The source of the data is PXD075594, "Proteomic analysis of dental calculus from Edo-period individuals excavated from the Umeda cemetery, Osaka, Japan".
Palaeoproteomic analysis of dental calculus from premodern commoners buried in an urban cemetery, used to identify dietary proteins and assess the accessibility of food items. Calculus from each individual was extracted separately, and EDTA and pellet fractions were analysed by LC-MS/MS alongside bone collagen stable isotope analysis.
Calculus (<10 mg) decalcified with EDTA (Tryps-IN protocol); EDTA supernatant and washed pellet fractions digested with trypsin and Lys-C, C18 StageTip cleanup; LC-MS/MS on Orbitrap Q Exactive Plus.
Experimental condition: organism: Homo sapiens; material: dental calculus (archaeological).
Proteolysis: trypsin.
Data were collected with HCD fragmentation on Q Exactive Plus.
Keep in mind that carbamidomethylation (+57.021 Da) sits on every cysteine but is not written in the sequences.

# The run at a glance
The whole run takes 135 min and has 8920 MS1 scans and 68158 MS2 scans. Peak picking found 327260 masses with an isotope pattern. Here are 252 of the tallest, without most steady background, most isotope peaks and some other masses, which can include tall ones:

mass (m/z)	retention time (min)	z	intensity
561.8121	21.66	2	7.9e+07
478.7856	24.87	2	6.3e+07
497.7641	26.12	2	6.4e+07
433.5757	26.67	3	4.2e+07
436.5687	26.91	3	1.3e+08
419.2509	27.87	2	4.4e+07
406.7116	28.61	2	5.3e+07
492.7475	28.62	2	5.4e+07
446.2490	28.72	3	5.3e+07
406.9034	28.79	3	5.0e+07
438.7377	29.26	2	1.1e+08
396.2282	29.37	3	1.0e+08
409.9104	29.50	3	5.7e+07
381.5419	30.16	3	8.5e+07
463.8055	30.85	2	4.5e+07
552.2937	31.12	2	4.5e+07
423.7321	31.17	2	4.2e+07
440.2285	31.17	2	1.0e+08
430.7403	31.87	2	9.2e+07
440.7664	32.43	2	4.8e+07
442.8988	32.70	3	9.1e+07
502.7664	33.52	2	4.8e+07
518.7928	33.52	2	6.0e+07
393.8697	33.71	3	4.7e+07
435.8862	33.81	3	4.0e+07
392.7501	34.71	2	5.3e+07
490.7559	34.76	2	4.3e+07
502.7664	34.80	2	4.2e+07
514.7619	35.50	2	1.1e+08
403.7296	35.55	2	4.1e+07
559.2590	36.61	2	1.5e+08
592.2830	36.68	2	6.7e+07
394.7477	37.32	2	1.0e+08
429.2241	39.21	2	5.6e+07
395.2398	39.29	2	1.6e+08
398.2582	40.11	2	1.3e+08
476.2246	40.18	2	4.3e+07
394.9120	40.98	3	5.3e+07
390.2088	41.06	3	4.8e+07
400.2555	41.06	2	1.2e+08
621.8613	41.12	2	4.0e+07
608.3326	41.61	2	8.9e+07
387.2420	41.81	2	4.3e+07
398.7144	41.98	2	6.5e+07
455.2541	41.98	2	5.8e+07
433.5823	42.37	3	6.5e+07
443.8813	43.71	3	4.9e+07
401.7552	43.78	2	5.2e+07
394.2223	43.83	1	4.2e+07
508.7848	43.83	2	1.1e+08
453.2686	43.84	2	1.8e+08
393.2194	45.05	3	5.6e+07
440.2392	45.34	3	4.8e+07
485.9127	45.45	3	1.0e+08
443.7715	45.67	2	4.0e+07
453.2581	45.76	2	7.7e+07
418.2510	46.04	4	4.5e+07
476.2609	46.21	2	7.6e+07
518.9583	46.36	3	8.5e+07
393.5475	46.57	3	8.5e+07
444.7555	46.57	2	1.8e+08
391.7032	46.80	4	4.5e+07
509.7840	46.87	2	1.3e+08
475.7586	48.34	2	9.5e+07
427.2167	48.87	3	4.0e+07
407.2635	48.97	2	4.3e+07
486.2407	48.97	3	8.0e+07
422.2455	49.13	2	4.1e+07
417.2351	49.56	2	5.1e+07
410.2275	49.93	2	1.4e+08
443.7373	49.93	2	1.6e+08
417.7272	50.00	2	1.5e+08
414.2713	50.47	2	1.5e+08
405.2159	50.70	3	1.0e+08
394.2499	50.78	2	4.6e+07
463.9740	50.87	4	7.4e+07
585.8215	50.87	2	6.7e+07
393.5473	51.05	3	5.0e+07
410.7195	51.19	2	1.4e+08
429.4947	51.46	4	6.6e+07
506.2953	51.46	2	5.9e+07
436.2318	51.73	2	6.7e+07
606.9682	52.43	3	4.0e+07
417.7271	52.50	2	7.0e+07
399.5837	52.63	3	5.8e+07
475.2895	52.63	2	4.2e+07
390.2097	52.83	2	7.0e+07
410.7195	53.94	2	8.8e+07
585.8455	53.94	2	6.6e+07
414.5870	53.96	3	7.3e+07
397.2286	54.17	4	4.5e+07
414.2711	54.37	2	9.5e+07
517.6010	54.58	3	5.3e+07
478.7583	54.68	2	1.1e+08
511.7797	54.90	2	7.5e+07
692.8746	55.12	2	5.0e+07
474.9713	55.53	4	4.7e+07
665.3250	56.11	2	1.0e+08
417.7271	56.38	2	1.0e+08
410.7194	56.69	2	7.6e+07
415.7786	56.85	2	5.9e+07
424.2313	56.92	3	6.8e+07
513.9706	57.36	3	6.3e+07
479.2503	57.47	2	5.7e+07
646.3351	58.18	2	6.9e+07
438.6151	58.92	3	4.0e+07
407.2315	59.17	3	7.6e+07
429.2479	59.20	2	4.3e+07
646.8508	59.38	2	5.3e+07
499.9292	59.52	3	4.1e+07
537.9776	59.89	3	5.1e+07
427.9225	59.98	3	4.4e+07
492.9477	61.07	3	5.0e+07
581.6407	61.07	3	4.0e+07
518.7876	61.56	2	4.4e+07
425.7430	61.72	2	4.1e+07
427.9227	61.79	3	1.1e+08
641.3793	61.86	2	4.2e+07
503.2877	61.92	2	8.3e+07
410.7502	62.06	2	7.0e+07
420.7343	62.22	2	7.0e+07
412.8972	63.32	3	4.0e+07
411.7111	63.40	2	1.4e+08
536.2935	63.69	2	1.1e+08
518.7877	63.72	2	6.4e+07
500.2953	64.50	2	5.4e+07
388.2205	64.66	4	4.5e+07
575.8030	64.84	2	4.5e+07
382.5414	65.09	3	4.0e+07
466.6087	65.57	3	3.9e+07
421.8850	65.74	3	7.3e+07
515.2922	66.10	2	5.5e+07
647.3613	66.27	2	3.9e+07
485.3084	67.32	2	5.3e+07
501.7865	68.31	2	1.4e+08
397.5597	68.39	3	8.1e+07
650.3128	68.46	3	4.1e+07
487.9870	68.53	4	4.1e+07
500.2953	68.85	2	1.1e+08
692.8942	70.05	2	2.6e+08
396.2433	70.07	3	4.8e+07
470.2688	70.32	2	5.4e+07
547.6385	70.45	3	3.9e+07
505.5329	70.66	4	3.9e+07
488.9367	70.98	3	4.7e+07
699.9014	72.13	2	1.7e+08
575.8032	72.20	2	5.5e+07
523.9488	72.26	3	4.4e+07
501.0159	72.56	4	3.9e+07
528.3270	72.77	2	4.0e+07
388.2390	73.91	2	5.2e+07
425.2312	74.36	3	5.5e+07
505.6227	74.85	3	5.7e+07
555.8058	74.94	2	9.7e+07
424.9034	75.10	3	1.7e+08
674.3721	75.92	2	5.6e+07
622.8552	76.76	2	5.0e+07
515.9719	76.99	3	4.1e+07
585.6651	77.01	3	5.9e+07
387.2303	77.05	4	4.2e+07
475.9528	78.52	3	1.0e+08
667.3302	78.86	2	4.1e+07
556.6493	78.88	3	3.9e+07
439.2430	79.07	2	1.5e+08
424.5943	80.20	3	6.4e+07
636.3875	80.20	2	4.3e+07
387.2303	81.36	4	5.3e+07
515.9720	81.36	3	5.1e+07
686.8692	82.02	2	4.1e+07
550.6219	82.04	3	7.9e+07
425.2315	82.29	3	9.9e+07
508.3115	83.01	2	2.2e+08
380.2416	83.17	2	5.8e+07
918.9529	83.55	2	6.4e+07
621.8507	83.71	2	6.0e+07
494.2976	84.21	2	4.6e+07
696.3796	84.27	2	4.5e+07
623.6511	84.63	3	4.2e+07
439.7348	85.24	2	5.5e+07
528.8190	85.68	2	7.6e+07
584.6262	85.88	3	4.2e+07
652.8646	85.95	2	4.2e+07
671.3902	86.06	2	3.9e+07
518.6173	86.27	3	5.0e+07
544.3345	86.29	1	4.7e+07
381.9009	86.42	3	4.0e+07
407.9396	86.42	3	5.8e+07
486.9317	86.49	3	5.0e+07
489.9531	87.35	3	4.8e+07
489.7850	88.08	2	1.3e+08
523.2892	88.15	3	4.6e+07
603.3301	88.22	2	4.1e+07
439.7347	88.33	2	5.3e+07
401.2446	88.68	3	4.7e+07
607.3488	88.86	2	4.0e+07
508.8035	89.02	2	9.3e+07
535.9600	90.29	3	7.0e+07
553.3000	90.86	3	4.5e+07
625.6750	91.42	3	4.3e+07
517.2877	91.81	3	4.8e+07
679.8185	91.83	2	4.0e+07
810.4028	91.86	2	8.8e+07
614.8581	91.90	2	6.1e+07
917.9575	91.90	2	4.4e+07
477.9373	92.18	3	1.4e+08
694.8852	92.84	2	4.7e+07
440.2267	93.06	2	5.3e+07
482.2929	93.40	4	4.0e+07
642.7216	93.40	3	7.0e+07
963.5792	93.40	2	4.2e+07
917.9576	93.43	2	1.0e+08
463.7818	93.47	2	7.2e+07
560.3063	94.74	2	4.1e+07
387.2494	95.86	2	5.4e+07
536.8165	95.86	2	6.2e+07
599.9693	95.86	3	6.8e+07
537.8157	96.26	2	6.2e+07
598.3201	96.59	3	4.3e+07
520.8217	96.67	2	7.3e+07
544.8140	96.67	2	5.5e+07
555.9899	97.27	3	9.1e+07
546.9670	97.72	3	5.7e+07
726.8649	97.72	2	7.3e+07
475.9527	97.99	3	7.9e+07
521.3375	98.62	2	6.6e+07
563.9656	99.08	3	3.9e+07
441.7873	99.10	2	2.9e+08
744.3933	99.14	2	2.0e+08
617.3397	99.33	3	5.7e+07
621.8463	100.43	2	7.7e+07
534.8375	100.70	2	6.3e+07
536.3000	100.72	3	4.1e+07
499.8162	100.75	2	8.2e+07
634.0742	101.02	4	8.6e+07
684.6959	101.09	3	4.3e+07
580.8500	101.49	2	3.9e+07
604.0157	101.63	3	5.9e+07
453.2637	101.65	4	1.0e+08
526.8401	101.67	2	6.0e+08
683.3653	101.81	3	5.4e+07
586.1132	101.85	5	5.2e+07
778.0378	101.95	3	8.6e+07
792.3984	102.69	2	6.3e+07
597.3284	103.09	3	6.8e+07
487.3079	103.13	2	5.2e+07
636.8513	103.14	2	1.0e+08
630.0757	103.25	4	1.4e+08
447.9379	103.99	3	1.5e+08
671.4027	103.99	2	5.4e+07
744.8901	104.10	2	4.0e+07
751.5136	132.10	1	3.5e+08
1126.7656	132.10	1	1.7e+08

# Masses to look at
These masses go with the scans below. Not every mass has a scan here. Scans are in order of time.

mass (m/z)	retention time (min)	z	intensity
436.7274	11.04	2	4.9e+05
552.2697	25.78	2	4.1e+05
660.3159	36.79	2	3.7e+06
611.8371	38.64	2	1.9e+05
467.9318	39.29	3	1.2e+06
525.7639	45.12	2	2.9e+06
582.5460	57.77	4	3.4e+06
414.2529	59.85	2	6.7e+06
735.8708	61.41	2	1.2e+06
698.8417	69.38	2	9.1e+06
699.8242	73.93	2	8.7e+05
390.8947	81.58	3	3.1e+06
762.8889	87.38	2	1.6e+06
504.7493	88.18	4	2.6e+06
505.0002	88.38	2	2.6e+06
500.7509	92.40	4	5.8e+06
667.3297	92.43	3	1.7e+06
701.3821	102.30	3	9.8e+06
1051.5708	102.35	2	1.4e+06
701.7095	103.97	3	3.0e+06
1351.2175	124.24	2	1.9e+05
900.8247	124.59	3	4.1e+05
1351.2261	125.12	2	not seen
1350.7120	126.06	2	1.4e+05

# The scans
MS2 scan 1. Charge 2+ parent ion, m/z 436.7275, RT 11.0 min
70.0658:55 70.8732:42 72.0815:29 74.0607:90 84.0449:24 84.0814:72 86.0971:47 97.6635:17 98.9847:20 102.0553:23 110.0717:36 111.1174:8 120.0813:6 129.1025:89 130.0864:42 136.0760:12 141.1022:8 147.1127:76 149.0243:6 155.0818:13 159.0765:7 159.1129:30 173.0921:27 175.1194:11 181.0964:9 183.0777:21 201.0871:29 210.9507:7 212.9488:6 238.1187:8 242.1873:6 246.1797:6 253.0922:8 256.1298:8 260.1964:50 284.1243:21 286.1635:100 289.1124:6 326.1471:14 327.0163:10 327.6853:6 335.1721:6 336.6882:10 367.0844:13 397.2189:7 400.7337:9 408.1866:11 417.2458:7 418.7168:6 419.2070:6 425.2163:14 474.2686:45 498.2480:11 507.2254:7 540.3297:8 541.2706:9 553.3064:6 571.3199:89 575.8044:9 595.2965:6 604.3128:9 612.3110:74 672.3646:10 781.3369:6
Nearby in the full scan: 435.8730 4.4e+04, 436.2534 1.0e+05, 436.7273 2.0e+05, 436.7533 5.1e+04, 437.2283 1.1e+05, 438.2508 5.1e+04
Assignment: EATPGGNVK (probable)
Identified fragments: 70.0658 imm(P), 72.0815 imm(V), 74.0607 imm(T), 84.0449 imm(E-18), 84.0814 imm(K-17), 102.0553 a1, 129.1025 y1-18, 130.0864 y1-17, 147.1127 y1, 155.0818 int PG, 173.0921 a2, 183.0777 b2-18, 201.0871 b2, 238.1187 int TPG-18, 246.1797 y2, 256.1298 int TPG, 284.1243 b3-18, 286.1635 y6^2, 326.1471 int PGGN, 327.6853 y7-18^2, 336.6882 y7^2, 417.2458 y4, 425.2163 int PGGNV, 474.2686 y5, 571.3199 y6, 672.3646 y7

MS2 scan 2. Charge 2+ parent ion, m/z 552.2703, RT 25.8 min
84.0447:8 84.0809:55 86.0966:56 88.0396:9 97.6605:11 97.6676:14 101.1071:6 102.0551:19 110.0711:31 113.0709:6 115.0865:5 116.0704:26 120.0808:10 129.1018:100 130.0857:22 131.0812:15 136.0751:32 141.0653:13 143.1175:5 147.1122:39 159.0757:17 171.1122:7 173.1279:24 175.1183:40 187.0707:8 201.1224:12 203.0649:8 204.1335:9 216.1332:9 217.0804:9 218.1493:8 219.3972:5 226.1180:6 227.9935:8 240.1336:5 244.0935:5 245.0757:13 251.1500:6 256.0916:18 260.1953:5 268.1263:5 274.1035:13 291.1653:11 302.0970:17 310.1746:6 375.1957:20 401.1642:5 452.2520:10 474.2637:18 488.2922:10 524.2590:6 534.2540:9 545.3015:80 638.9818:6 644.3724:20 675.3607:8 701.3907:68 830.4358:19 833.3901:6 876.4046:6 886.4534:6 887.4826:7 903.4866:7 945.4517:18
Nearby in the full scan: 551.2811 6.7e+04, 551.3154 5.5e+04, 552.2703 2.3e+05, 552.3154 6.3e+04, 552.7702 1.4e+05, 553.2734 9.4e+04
Assignment: ASDEGVAVAER (secure)
Identified fragments: 84.0447 imm(E-18), 88.0396 imm(D), 102.0551 imm(E), 131.0812 a2, 141.0653 b2-18, 159.0757 b2, 175.1183 y1, 256.0916 b3-18, 274.1035 b3, 302.0970 int DEG, 375.1957 y3, 401.1642 int DEGV, 474.2637 y4, 545.3015 y5, 644.3724 y6, 701.3907 y7, 830.4358 y8, 945.4517 y9

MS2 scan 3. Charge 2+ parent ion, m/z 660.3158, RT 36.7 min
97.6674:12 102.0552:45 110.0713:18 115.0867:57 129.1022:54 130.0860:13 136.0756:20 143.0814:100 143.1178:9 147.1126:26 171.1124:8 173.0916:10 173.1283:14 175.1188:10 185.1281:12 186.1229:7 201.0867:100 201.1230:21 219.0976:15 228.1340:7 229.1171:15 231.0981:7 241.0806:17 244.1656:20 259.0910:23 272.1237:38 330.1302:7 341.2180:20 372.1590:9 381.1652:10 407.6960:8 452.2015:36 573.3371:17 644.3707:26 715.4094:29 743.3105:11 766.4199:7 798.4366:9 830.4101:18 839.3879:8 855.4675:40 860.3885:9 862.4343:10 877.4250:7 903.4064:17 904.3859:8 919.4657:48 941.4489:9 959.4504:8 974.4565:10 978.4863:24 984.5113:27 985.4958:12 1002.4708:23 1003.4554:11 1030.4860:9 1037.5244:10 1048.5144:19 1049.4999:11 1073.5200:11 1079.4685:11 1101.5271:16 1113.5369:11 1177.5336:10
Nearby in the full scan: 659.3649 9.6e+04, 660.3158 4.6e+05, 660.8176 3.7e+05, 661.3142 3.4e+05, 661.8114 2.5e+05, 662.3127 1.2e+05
Assignment: AAEEGM(ox)AARVVEA (secure)
Identified fragments: 102.0552 imm(E), 115.0867 a2, 143.0814 b2, 201.0867 y2-18, 201.1230 int VE-28, 219.0976 y2, 229.1171 int VE, 231.0981 int EE-28, 241.0806 int EE-18, 259.0910 int EE, 272.1237 b3, 330.1302 int AEE, 452.2015 b9^2, 573.3371 y5, 644.3707 y6, 715.4094 y7, 855.4675 y9-64, 862.4343 y8, 903.4064 b9, 919.4657 y9, 984.5113 y10-64, 1002.4708 b10, 1030.4860 y10-18, 1048.5144 y10, 1101.5271 b11, 1177.5336 y11

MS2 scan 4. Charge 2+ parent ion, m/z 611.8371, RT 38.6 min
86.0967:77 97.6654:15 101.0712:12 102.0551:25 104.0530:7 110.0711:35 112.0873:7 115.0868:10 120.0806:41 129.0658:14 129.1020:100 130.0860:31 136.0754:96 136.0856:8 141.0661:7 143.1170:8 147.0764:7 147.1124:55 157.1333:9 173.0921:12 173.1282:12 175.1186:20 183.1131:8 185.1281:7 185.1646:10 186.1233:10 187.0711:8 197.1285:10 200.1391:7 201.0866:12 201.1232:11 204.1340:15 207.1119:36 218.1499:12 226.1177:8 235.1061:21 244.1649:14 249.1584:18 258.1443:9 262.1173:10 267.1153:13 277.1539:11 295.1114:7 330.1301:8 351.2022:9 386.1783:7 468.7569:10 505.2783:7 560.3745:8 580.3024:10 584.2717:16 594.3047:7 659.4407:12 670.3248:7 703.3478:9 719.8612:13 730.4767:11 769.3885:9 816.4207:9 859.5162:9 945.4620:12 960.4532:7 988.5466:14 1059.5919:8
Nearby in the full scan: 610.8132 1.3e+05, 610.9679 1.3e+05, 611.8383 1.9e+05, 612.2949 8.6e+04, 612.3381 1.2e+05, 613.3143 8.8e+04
Assignment: YAEEAVALTKK (secure)
Identified fragments: 86.0967 imm(L/I), 102.0551 imm(E), 129.1020 y1-18, 130.0860 y1-17, 136.0754 imm(Y), 147.1124 y1, 207.1119 a2, 235.1061 b2, 330.1301 int AEE, 560.3745 y5, 659.4407 y6, 730.4767 y7, 859.5162 y8, 988.5466 y9, 1059.5919 y10

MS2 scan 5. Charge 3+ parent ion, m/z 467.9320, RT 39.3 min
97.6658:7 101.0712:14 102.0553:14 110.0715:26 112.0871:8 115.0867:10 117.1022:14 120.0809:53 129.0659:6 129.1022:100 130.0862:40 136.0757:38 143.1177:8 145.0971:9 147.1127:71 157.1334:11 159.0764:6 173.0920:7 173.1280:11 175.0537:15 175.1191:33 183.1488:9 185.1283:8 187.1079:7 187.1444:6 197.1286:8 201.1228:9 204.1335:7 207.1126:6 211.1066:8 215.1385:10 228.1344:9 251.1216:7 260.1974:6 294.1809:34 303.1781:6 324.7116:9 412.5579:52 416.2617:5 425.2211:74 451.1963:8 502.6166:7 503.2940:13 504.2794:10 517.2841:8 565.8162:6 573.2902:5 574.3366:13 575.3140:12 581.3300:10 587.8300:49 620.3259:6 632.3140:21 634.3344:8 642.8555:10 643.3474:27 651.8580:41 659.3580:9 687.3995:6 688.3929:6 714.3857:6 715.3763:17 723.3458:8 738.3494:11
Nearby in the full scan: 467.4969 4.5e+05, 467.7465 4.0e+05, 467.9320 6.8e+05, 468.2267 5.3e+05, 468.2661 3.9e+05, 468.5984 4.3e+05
Assignment: VQTRTQ(deam)IASLQR (probable)
Identified fragments: 101.0712 imm(Q), 112.0871 imm(R-17), 175.1191 y1, 211.1066 b2-17, 228.1344 b2, 303.1781 y2, 416.2617 y3, 503.2940 y4, 574.3366 y5, 587.8300 y10^2, 642.8555 y11-18^2, 643.3474 y11-17^2, 651.8580 y11^2, 715.3763 b6

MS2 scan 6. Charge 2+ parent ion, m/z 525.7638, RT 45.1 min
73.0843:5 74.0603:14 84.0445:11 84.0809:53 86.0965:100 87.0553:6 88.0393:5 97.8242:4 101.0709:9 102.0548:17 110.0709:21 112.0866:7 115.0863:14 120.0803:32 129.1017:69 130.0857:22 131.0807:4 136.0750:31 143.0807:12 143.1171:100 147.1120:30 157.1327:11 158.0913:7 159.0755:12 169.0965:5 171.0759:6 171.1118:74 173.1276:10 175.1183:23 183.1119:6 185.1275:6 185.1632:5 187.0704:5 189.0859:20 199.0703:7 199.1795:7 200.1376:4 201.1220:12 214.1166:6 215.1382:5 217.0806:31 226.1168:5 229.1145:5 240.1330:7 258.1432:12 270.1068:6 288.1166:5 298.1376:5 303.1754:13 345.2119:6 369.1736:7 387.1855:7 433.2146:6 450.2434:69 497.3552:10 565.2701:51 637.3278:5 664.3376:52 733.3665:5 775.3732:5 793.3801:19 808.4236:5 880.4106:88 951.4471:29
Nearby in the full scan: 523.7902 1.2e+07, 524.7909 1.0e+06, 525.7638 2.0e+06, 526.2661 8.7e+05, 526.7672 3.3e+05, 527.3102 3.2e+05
Assignment: VASEVDFGAR (secure)
Identified fragments: 84.0445 imm(E-18), 88.0393 imm(D), 102.0548 imm(E), 112.0866 imm(R-17), 120.0803 imm(F), 131.0807 int AS-28, 143.1171 a2, 158.0913 y1-17, 159.0755 int AS, 171.1118 b2, 175.1183 y1, 189.0859 int SE-28, 199.0703 int SE-18, 217.0806 int SE, 240.1330 b3-18, 258.1432 b3, 270.1068 int ASE-18, 288.1166 int ASE, 303.1754 y3, 369.1736 b4-18, 387.1855 b4, 433.2146 y4-17, 450.2434 y4, 565.2701 y5, 664.3376 y6, 775.3732 y7-18, 793.3801 y7, 880.4106 y8, 951.4471 y9

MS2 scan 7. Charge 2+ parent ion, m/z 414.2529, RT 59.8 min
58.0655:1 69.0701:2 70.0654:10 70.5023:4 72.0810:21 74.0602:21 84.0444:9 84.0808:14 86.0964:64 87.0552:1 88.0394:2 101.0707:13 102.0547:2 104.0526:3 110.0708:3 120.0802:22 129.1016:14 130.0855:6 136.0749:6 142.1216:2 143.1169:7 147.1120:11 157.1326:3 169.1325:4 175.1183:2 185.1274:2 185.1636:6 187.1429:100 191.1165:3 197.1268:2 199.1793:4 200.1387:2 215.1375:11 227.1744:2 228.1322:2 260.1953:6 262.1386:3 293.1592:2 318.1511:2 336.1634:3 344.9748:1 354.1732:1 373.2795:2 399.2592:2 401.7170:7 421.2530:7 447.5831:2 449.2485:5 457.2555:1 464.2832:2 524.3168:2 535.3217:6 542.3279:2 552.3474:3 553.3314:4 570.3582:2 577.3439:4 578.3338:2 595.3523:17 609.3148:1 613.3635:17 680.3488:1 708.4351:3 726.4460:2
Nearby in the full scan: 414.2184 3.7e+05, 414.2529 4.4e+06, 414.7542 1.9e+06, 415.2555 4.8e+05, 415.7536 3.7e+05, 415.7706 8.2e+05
Assignment: TIGPAQLK (uncertain)
Identified fragments: 70.0654 imm(P), 74.0602 a1, 84.0444 imm(Q-17), 84.0808 imm(K-17), 86.0964 imm(L/I), 101.0707 imm(Q), 129.1016 y1-18, 130.0855 y1-17, 147.1120 y1, 187.1429 a2, 197.1268 b2-18, 215.1375 b2, 260.1953 y2, 354.1732 int GPAQ, 613.3635 y6, 726.4460 y7

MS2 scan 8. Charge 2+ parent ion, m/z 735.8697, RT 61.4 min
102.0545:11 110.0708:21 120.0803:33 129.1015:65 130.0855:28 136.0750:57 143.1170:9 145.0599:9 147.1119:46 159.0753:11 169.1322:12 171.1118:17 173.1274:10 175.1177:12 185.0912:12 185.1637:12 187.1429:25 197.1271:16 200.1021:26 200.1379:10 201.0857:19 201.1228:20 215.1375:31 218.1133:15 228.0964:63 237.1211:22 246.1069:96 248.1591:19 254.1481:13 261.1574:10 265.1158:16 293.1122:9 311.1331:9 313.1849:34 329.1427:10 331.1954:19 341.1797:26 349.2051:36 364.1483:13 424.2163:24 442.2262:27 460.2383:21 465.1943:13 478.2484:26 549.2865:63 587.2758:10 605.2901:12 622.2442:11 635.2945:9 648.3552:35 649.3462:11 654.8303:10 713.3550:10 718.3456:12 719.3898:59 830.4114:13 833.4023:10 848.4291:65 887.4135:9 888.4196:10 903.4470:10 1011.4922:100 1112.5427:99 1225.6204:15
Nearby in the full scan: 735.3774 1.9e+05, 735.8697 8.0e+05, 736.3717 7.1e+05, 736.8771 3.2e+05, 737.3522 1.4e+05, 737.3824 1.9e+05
Assignment: SGTLTYEAVAQ(deam)TTK (secure)
Identified fragments: 102.0545 imm(E), 129.1015 y1-18, 130.0855 y1-17, 136.0750 imm(Y), 143.1170 int AV-28, 145.0599 b2, 147.1119 y1, 159.0753 int GT, 171.1118 int AV, 187.1429 int TL-28, 197.1271 int TL-18, 201.0857 int EA, 215.1375 int TL, 218.1133 a3, 228.0964 b3-18, 237.1211 int TY-28, 246.1069 b3, 248.1591 y2, 265.1158 int TY, 293.1122 int YE, 331.1954 y3-18, 341.1797 b4-18, 349.2051 y3, 364.1483 int YEA, 442.2262 b5-18, 460.2383 b5, 465.1943 int TYEA, 478.2484 y4, 549.2865 y5, 605.2901 b6-18, 648.3552 y6, 654.8303 y12-18^2, 719.3898 y7, 848.4291 y8, 1011.4922 y9, 1112.5427 y10, 1225.6204 y11

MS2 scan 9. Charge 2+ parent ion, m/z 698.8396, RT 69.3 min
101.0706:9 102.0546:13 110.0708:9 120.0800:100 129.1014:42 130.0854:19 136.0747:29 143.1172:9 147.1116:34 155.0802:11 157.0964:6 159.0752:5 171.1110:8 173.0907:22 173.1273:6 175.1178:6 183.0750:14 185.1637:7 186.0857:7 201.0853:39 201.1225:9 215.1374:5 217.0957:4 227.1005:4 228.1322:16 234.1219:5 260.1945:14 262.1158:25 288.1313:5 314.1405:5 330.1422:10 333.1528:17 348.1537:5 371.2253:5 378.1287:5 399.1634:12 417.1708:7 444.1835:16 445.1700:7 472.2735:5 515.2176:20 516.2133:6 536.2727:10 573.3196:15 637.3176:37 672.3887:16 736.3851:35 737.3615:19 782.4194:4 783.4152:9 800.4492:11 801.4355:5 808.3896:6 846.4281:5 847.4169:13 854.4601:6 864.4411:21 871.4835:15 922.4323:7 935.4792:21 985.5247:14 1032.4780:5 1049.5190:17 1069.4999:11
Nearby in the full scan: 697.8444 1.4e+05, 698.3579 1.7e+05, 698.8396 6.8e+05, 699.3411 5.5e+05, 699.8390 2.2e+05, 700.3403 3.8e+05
Assignment: EAFNAQVTM(ox)ELK (secure)
Identified fragments: 101.0706 imm(Q), 102.0546 a1, 120.0800 imm(F), 129.1014 y1-18, 130.0854 y1-17, 147.1116 y1, 173.0907 a2, 173.1273 int VT-28, 183.0750 b2-18, 186.0857 int NA, 201.0853 b2, 201.1225 int VT, 228.1322 int QV, 234.1219 int FN-28, 260.1945 y2, 262.1158 int FN, 314.1405 int NAQ, 330.1422 b3-18, 333.1528 int AFN, 348.1537 b3, 371.2253 y3-18, 378.1287 int TM(ox)E, 444.1835 b4-18, 445.1700 b4-17, 472.2735 y4-64, 515.2176 b5-18, 536.2727 y4, 573.3196 y5-64, 637.3176 y5, 672.3887 y6-64, 736.3851 y6, 800.4492 y7-64, 846.4281 y7-18, 847.4169 y7-17, 864.4411 y7, 871.4835 y8-64, 935.4792 y8, 985.5247 y9-64, 1049.5190 y9

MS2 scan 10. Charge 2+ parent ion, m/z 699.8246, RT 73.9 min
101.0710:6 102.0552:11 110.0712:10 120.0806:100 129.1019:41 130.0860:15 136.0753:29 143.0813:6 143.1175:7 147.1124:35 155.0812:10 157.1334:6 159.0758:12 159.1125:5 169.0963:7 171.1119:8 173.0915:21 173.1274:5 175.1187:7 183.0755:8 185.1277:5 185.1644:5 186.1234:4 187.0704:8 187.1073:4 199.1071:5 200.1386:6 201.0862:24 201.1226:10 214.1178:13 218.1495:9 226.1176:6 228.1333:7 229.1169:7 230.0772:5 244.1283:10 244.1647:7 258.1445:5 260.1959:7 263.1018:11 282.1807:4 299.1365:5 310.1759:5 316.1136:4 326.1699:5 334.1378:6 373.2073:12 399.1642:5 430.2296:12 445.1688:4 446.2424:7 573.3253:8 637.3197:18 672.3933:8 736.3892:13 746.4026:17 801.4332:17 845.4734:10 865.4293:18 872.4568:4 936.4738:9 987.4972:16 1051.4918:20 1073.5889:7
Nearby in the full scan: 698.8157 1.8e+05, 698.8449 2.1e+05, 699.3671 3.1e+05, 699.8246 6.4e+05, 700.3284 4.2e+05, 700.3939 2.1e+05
Compared with scan 9, the neutral mass is about 1.97 Da heavier. The peaks in common include that scan's b2, y1, y2, y5 and y6. Shifted by that mass: that scan's y9 to 1051.4918.
Assignment: EAFN(deam)AQ(deam)VTM(ox)ELK (secure)
Identified fragments: 102.0552 a1, 120.0806 imm(F), 129.1019 y1-18, 130.0860 y1-17, 147.1124 y1, 159.0758 int N(deam)A-28, 173.0915 a2, 173.1274 int VT-28, 183.0755 b2-18, 187.0704 int N(deam)A, 201.0862 b2, 201.1226 int VT, 229.1169 int Q(deam)V, 260.1959 y2, 263.1018 int FN(deam), 316.1136 int N(deam)AQ(deam), 334.1378 int AFN(deam), 445.1688 b4-18, 573.3253 y5-64, 637.3197 y5, 672.3933 y6-64, 736.3892 y6, 801.4332 y7-64, 865.4293 y7, 936.4738 y8, 987.4972 y9-64, 1051.4918 y9

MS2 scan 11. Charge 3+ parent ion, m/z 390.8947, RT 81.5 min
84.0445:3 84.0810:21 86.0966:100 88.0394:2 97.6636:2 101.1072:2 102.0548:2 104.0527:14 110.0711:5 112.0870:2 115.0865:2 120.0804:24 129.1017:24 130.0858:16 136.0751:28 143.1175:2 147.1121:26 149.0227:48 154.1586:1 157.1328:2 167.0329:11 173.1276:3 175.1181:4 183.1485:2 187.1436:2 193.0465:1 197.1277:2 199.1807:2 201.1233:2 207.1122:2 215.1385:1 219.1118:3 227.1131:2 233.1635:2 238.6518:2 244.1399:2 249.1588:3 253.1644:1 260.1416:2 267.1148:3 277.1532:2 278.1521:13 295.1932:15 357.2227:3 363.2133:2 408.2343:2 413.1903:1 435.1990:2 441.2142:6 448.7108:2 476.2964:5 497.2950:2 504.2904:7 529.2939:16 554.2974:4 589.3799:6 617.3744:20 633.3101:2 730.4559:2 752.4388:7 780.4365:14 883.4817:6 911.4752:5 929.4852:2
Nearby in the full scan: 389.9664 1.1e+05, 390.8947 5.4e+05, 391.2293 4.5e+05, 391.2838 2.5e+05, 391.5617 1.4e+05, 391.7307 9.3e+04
Assignment: ISRFLLYMK (secure)
Identified fragments: 84.0810 imm(K-17), 86.0966 imm(L/I), 101.1072 imm(K), 104.0527 imm(M), 112.0870 imm(R-17), 120.0804 imm(F), 129.1017 y1-18, 130.0858 y1-17, 136.0751 imm(Y), 147.1121 y1, 173.1276 a2, 201.1233 b2, 244.1399 int SR, 249.1588 int LY-28, 260.1416 y2-18, 277.1532 int LY, 278.1521 y2, 357.2227 b3, 441.2142 y3, 476.2964 a4, 504.2904 b4, 529.2939 y8^2, 554.2974 y4, 589.3799 a5, 617.3744 b5, 730.4559 b6

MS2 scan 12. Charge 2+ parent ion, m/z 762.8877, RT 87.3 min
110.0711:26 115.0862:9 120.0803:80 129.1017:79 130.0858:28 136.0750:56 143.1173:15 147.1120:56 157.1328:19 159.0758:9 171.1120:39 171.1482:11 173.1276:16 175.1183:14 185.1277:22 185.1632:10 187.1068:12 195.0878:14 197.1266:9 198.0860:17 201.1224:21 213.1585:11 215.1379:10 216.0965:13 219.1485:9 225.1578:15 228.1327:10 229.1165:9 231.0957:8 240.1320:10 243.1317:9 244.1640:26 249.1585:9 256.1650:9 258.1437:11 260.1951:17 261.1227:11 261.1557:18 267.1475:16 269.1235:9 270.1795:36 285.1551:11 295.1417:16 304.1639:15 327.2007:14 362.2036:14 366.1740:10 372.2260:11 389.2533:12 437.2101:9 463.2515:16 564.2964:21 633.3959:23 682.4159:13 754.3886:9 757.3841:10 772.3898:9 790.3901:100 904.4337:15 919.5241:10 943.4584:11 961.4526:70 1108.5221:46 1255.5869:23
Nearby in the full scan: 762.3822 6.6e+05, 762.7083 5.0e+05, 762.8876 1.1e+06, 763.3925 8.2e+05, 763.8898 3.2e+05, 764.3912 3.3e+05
Assignment: IGVFFGNPETTTGGK (secure)
Identified fragments: 120.0803 imm(F), 129.1017 y1-18, 130.0858 y1-17, 143.1173 a2, 147.1120 y1, 159.0758 int TG, 171.1120 b2, 187.1068 y2-17, 198.0860 int TGG-18, 216.0965 int TGG, 231.0957 int ET, 261.1557 y3, 267.1475 int FF-28, 269.1235 int GNP, 270.1795 b3, 295.1417 int FF, 304.1639 int GVF, 362.2036 y4, 463.2515 y5, 564.2964 y6, 790.3901 y8, 904.4337 y9, 943.4584 b9-18, 961.4526 y10, 1108.5221 y11, 1255.5869 y12

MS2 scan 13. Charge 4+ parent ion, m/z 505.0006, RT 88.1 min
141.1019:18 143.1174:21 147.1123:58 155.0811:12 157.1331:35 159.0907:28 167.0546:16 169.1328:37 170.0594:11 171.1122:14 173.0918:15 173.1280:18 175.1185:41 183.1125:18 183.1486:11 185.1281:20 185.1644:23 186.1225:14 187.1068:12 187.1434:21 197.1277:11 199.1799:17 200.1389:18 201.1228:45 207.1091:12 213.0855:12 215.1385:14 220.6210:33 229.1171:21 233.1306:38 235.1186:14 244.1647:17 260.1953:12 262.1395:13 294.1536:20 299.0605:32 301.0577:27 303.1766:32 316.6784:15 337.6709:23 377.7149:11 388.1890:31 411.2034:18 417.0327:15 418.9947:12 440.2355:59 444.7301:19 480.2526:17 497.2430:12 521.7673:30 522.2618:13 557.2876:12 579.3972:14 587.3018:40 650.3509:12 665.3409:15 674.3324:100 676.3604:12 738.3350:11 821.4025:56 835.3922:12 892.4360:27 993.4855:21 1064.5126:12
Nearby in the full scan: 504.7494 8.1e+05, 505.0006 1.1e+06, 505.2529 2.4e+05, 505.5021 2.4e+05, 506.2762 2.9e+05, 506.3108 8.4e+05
Assignment: M(ox)LQTPHDLATAFSFHQR at M+1 (probable); MLQTP(ox)HDLATAFSFHQR at M+1 (outside chance)
Localization is not certain.
Identified fragments (top candidate): 175.1185 y1, 197.1277 b2-64, 220.6210 y3^2, 233.1306 a2, 294.1536 y4^2, 303.1766 y2, 337.6709 y5^2, 411.2034 y6^2, 440.2355 y3, 497.2430 y8^2, 587.3018 y4, 674.3324 y5, 821.4025 y6, 892.4360 y7, 993.4855 y8, 1064.5126 y9

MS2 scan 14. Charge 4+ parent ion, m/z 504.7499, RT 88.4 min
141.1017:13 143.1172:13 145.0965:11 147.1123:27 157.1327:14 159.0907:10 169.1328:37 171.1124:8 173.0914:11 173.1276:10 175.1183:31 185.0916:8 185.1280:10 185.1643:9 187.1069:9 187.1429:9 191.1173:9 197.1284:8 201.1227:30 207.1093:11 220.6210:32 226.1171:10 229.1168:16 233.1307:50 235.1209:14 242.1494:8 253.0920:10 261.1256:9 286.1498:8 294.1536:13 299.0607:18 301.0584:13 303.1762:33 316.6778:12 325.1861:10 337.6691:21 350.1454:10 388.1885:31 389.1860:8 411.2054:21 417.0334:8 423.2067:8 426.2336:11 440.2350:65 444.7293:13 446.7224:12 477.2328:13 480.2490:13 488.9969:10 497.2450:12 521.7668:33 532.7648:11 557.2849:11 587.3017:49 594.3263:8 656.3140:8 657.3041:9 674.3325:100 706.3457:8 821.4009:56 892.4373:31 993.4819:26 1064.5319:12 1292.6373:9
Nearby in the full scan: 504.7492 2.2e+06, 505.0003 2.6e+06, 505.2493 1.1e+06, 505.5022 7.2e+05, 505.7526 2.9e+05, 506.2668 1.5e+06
Assignment: M(ox)LQTPHDLATAFSFHQR (secure)
Identified fragments: 145.0965 int AT-28, 157.1327 int LA-28, 173.0914 int AT, 175.1183 y1, 185.1280 int LA, 197.1284 b2-64, 201.1227 int DL-28, 220.6210 y3^2, 229.1168 int DL, 233.1307 a2, 242.1494 int LQ, 253.0920 int HD, 261.1256 b2, 286.1498 y2-17, 294.1536 y4^2, 303.1762 y2, 325.1861 b3-64, 337.6691 y5^2, 350.1454 int PHD, 389.1860 b3, 411.2054 y6^2, 423.2067 y3-17, 426.2336 b4-64, 440.2350 y3, 446.7224 y7^2, 477.2328 y12^3, 497.2450 y8^2, 532.7648 y9^2, 587.3017 y4, 657.3041 y5-17, 674.3325 y5, 821.4009 y6, 892.4373 y7, 993.4819 y8, 1064.5319 y9, 1292.6373 y11

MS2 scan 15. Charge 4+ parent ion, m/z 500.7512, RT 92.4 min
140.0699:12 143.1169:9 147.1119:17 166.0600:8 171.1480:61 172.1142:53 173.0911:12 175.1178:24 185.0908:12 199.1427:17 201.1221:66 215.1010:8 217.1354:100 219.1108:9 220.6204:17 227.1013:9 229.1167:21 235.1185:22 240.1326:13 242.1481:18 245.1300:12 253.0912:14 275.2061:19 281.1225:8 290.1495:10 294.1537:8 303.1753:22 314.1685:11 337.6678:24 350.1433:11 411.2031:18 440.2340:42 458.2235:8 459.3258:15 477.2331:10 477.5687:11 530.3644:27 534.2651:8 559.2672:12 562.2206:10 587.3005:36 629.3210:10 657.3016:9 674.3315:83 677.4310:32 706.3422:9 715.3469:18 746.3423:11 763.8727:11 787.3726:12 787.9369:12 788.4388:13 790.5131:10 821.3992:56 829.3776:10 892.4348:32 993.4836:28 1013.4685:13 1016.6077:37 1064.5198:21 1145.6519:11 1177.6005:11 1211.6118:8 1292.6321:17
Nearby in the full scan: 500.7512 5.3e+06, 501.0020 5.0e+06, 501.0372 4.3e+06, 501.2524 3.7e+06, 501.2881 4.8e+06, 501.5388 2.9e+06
Against scan 14, this peptide measures about 15.99 Da lighter. Recurring here: that scan's y5^2, y6, y6^2, y7, y8, y9, y11 and y12^3. Shifted by that mass: that scan's b2 to 245.1300.
Assignment: MLQTPHDLATAFSFHQR (secure)
Identified fragments: 173.0911 int AT, 175.1178 y1, 201.1221 int DL-28, 217.1354 a2, 219.1108 int AF, 220.6204 y3^2, 229.1167 int DL, 235.1185 int PH, 242.1481 int LQ, 245.1300 b2, 253.0912 int HD, 294.1537 y4^2, 303.1753 y2, 337.6678 y5^2, 350.1433 int PHD, 411.2031 y6^2, 440.2340 y3, 477.2331 y12^3, 477.5687 y12^3 iso1, 534.2651 int PHDLA, 587.3005 y4, 657.3016 y5-17, 674.3315 y5, 706.3422 y12-18^2, 715.3469 y12^2, 763.8727 y13^2, 821.3992 y6, 892.4348 y7, 993.4836 y8, 1064.5198 y9, 1177.6005 y10, 1292.6321 y11

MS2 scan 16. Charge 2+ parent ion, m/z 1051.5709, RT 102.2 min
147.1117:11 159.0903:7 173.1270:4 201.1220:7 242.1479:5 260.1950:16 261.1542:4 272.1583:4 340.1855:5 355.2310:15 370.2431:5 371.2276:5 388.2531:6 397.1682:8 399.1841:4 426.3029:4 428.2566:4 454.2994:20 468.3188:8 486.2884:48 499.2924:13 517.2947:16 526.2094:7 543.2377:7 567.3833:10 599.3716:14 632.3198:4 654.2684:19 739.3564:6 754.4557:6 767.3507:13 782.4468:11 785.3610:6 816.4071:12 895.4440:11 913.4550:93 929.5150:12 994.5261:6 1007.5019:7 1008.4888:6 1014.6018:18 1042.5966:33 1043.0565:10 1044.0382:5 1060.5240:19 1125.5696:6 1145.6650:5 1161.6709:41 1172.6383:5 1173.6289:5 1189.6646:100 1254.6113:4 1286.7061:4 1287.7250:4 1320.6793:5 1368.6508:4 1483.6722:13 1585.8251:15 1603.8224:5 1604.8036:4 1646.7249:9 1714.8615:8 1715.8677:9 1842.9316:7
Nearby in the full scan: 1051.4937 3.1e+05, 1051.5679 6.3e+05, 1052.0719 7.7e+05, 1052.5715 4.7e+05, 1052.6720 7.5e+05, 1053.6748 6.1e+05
Assignment: RTVAAPSVFIFPPSDEQLK (secure)
Identified fragments: 147.1117 y1, 173.1270 int TV-28, 201.1220 int TV, 242.1479 int QL, 260.1950 y2, 272.1583 int TVA, 370.2431 y3-18, 371.2276 y3-17, 388.2531 y3, 397.1682 int PPSD, 428.2566 b4, 499.2924 b5, 517.2947 y4, 526.2094 int PPSDE, 632.3198 y5, 654.2684 int PPSDEQ, 754.4557 a8, 782.4468 b8, 816.4071 y7, 895.4440 y8-18, 913.4550 y8, 929.5150 b9, 1014.6018 a10, 1042.5966 b10, 1043.0565 prec-17^2, 1060.5240 y9, 1161.6709 a11, 1172.6383 b11-17, 1189.6646 b11, 1286.7061 b12, 1320.6793 y11, 1585.8251 b15, 1603.8224 y14, 1714.8615 b16, 1715.8677 b16 iso1, 1842.9316 b17

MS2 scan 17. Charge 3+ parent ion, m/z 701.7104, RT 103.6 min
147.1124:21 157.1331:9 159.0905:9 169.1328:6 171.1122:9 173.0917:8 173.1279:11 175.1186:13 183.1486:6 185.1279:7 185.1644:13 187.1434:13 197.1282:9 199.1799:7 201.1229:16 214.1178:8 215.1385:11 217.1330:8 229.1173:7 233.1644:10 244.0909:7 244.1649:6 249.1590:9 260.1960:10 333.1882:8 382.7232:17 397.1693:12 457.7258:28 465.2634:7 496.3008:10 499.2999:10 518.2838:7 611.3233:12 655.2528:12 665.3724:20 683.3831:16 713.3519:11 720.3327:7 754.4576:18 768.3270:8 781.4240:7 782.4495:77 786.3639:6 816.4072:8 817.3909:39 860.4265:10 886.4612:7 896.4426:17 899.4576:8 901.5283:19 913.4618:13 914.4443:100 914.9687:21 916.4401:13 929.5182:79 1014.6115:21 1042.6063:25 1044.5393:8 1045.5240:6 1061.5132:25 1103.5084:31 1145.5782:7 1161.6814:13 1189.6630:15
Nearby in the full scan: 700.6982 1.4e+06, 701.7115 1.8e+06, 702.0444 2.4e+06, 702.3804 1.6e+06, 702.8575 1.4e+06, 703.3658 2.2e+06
Compared with scan 16, this peptide measures about 0.98 Da heavier. The peaks in common include that scan's b5, b8, b9, b10, b11, y1 and y2. Moved by the same mass: that scan's y4 to 518.2838, y7 to 817.3909, y8 to 914.4443, y9 to 1061.5132.
Assignment: RTVAAPSVFIFPPSDEQ(deam)LK (probable)
Identified fragments: 147.1124 y1, 171.1122 int VA, 173.1279 int TV-28, 201.1229 int TV, 260.1960 y2, 333.1882 b7-18^2, 382.7232 b8-18^2, 397.1693 int PPSD, 457.7258 y8^2, 465.2634 b9^2, 499.2999 b5, 518.2838 y4, 655.2528 int PPSDEQ(deam), 665.3724 b7-18, 683.3831 b7, 720.3327 y6, 754.4576 a8, 782.4495 b8, 817.3909 y7, 901.5283 a9, 913.4618 b17-18^2, 914.4443 y8, 914.9687 y17-17^2, 929.5182 b9, 1014.6115 a10, 1042.6063 b10, 1061.5132 y9, 1161.6814 a11, 1189.6630 b11

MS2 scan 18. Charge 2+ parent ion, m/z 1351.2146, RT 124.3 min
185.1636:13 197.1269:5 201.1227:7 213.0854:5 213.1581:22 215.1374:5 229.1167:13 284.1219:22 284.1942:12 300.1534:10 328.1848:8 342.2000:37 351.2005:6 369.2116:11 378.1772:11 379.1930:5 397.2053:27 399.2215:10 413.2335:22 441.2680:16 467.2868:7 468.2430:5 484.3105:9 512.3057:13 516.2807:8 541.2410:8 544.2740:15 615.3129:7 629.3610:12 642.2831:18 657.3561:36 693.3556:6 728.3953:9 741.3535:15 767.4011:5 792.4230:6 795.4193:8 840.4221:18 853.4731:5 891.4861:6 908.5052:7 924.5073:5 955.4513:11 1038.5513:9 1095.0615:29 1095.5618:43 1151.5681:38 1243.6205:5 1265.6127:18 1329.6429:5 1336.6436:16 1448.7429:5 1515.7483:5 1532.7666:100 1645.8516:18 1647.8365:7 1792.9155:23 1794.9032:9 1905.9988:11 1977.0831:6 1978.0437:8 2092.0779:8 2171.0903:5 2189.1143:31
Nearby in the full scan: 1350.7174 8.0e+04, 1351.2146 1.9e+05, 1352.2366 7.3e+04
Assignment: LVEVAPN(deam)AIFLPVANPVDVVTYCAK at M+1 (probable)
Identified fragments: 185.1636 a2, 197.1269 int PV, 201.1227 y2-17, 213.0854 int PN(deam), 213.1581 b2, 229.1167 int VE, 284.1219 int APN(deam), 300.1534 int EVA, 328.1848 int VEV, 342.2000 b3, 378.1772 y3, 397.2053 int EVAP, 399.2215 int VEVA, 413.2335 int VDVV, 441.2680 b4, 484.3105 a5, 512.3057 b5, 541.2410 y4, 544.2740 int PN(deam)AIF, 642.2831 y5, 657.3561 int PN(deam)AIFL, 741.3535 y6, 795.4193 b8, 840.4221 y7, 908.5052 b9, 955.4513 y8, 1038.5513 b10-17, 1095.0615 y20^2, 1095.5618 y20^2 iso1, 1151.5681 y10, 1265.6127 y11, 1336.6436 y12, 1515.7483 y14-17, 1532.7666 y14, 1645.8516 y15, 1792.9155 y16, 1905.9988 y17, 2092.0779 y19, 2171.0903 y20-18, 2189.1143 y20

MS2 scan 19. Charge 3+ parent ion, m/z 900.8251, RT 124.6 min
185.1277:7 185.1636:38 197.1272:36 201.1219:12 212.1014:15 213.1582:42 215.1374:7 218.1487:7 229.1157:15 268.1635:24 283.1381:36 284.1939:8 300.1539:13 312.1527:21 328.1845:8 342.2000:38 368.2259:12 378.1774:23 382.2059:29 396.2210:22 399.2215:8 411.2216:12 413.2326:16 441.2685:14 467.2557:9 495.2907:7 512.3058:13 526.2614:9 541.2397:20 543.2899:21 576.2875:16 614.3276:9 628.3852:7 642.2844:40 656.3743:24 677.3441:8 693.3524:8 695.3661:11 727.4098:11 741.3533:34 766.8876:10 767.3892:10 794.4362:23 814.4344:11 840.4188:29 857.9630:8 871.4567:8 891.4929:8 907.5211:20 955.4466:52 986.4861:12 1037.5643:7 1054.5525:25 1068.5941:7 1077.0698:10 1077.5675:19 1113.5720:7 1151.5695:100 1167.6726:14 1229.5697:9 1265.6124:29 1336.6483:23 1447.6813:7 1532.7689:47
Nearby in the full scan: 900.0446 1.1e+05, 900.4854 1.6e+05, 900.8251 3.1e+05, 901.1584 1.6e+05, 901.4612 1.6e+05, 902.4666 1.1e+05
Assignment: LVEVAPNAIFLPVANPVDVVTYCAK at M+1 (secure)
Identified fragments: 185.1277 int AI, 185.1636 a2, 197.1272 int PV, 201.1219 y2-17, 212.1014 int PN, 213.1582 b2, 218.1487 y2, 229.1157 int VE, 268.1635 int VAP, 283.1381 int APN, 300.1539 int EVA, 312.1527 int PVD, 328.1845 int VEV, 342.2000 b3, 378.1774 y3, 382.2059 int VAPN, 396.2210 int PNAI, 399.2215 int VEVA, 411.2216 int PVDV, 441.2685 b4, 512.3058 b5, 541.2397 y4, 543.2899 int PNAIF, 576.2875 y10^2, 642.2844 y5, 656.3743 int PNAIFL, 741.3533 y6, 766.8876 y14^2, 767.3892 y14^2 iso1, 794.4362 b8, 840.4188 y7, 907.5211 b9, 955.4466 y8, 1037.5643 b10-17, 1151.5695 y10, 1167.6726 b11, 1265.6124 y11, 1336.6483 y12, 1532.7689 y14

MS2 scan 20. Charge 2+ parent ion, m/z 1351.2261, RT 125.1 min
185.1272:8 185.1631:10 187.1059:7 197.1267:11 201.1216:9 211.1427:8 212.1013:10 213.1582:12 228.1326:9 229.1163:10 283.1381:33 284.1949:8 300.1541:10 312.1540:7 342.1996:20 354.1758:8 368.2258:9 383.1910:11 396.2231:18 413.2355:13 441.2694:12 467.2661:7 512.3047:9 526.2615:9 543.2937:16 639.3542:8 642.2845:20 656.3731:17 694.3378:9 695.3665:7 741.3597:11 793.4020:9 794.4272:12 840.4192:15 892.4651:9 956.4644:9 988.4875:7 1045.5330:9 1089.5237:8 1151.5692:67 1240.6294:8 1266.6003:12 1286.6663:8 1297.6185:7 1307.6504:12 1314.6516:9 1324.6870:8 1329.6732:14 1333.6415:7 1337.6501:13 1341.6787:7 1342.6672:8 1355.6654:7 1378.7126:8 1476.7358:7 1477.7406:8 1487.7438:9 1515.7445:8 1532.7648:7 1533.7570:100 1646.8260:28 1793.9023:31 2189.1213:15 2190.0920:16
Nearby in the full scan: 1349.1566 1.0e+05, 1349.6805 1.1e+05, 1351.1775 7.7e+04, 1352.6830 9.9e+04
Assignment: LVEVAPNAIFLPVAN(deam)PVDVVTYCAK at M+1 (probable)
Identified fragments: 185.1272 int AI, 185.1631 a2, 197.1267 int PV, 201.1216 y2-17, 211.1427 int LP, 212.1013 int PN, 213.1582 b2, 229.1163 int VE, 283.1381 int APN, 300.1541 int EVA, 312.1540 int N(deam)PV, 342.1996 b3, 354.1758 int APNA, 383.1910 int PVAN(deam), 396.2231 int PNAI, 413.2355 int VDVV, 441.2694 b4, 512.3047 b5, 642.2845 y5, 656.3731 int PNAIFL, 741.3597 y6, 794.4272 b8, 840.4192 y7, 1151.5692 y10, 1266.6003 y11, 1337.6501 y12, 1515.7445 y14-18, 1533.7570 y14, 1646.8260 y15, 1793.9023 y16, 2189.1213 y20

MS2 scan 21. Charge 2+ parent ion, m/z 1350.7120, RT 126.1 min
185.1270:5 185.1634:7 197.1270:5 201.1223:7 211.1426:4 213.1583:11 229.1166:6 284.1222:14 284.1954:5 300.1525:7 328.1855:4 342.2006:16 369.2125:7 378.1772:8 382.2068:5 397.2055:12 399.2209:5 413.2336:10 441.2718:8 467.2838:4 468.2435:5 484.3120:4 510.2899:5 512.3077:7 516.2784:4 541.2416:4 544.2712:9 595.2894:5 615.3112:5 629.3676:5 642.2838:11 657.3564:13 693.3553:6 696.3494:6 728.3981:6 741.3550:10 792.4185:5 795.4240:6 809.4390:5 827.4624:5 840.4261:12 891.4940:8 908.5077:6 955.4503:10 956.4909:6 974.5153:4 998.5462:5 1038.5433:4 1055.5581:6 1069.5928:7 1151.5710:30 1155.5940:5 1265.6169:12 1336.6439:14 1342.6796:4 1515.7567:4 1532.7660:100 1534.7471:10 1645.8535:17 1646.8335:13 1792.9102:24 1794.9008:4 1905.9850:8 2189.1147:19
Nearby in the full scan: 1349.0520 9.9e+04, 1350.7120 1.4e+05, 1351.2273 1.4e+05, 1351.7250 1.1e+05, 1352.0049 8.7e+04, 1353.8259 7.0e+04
Assignment: LVEVAPN(deam)AIFLPVANPVDVVTYCAK (probable)
Identified fragments: 185.1270 int AI, 185.1634 a2, 197.1270 int PV, 201.1223 y2-17, 211.1426 int LP, 213.1583 b2, 229.1166 int VE, 284.1222 int APN(deam), 300.1525 int EVA, 328.1855 int VEV, 342.2006 b3, 378.1772 y3, 382.2068 int PVAN, 397.2055 int EVAP, 399.2209 int VEVA, 441.2718 b4, 484.3120 a5, 510.2899 int PVDVV, 512.3077 b5, 541.2416 y4, 544.2712 int PN(deam)AIF, 642.2838 y5, 657.3564 int PN(deam)AIFL, 741.3550 y6, 795.4240 b8, 840.4261 y7, 891.4940 b9-17, 908.5077 b9, 955.4503 y8, 1038.5433 b10-17, 1055.5581 b10, 1151.5710 y10, 1265.6169 y11, 1336.6439 y12, 1515.7567 y14-17, 1532.7660 y14, 1645.8535 y15, 1792.9102 y16, 1905.9850 y17, 2189.1147 y20

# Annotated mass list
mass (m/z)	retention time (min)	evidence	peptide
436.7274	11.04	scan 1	EATPGGNVK
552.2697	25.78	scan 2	ASDEGVAVAER
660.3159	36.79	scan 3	AAEEGM(ox)AARVVEA
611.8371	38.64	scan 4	YAEEAVALTKK
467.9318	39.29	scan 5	VQTRTQ(deam)IASLQR
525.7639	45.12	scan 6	VASEVDFGAR
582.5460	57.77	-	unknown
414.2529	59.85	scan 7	TIGPAQLK (only a guess)
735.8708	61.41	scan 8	SGTLTYEAVAQ(deam)TTK
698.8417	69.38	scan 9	EAFNAQVTM(ox)ELK
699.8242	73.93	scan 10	EAFN(deam)AQ(deam)VTM(ox)ELK
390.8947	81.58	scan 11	ISRFLLYMK
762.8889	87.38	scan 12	IGVFFGNPETTTGGK
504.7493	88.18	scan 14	M(ox)LQTPHDLATAFSFHQR
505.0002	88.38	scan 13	M(ox)LQTPHDLATAFSFHQR at M+1 (site uncertain)
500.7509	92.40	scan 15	MLQTPHDLATAFSFHQR
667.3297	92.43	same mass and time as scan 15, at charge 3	MLQTPHDLATAFSFHQR
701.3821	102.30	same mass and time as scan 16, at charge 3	RTVAAPSVFIFPPSDEQLK
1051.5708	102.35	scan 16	RTVAAPSVFIFPPSDEQLK
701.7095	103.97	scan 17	RTVAAPSVFIFPPSDEQ(deam)LK
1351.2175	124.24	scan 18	LVEVAPN(deam)AIFLPVANPVDVVTYCAK at M+1
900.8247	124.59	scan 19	LVEVAPNAIFLPVANPVDVVTYCAK at M+1
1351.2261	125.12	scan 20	LVEVAPNAIFLPVAN(deam)PVDVVTYCAK at M+1
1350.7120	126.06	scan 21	LVEVAPN(deam)AIFLPVANPVDVVTYCAK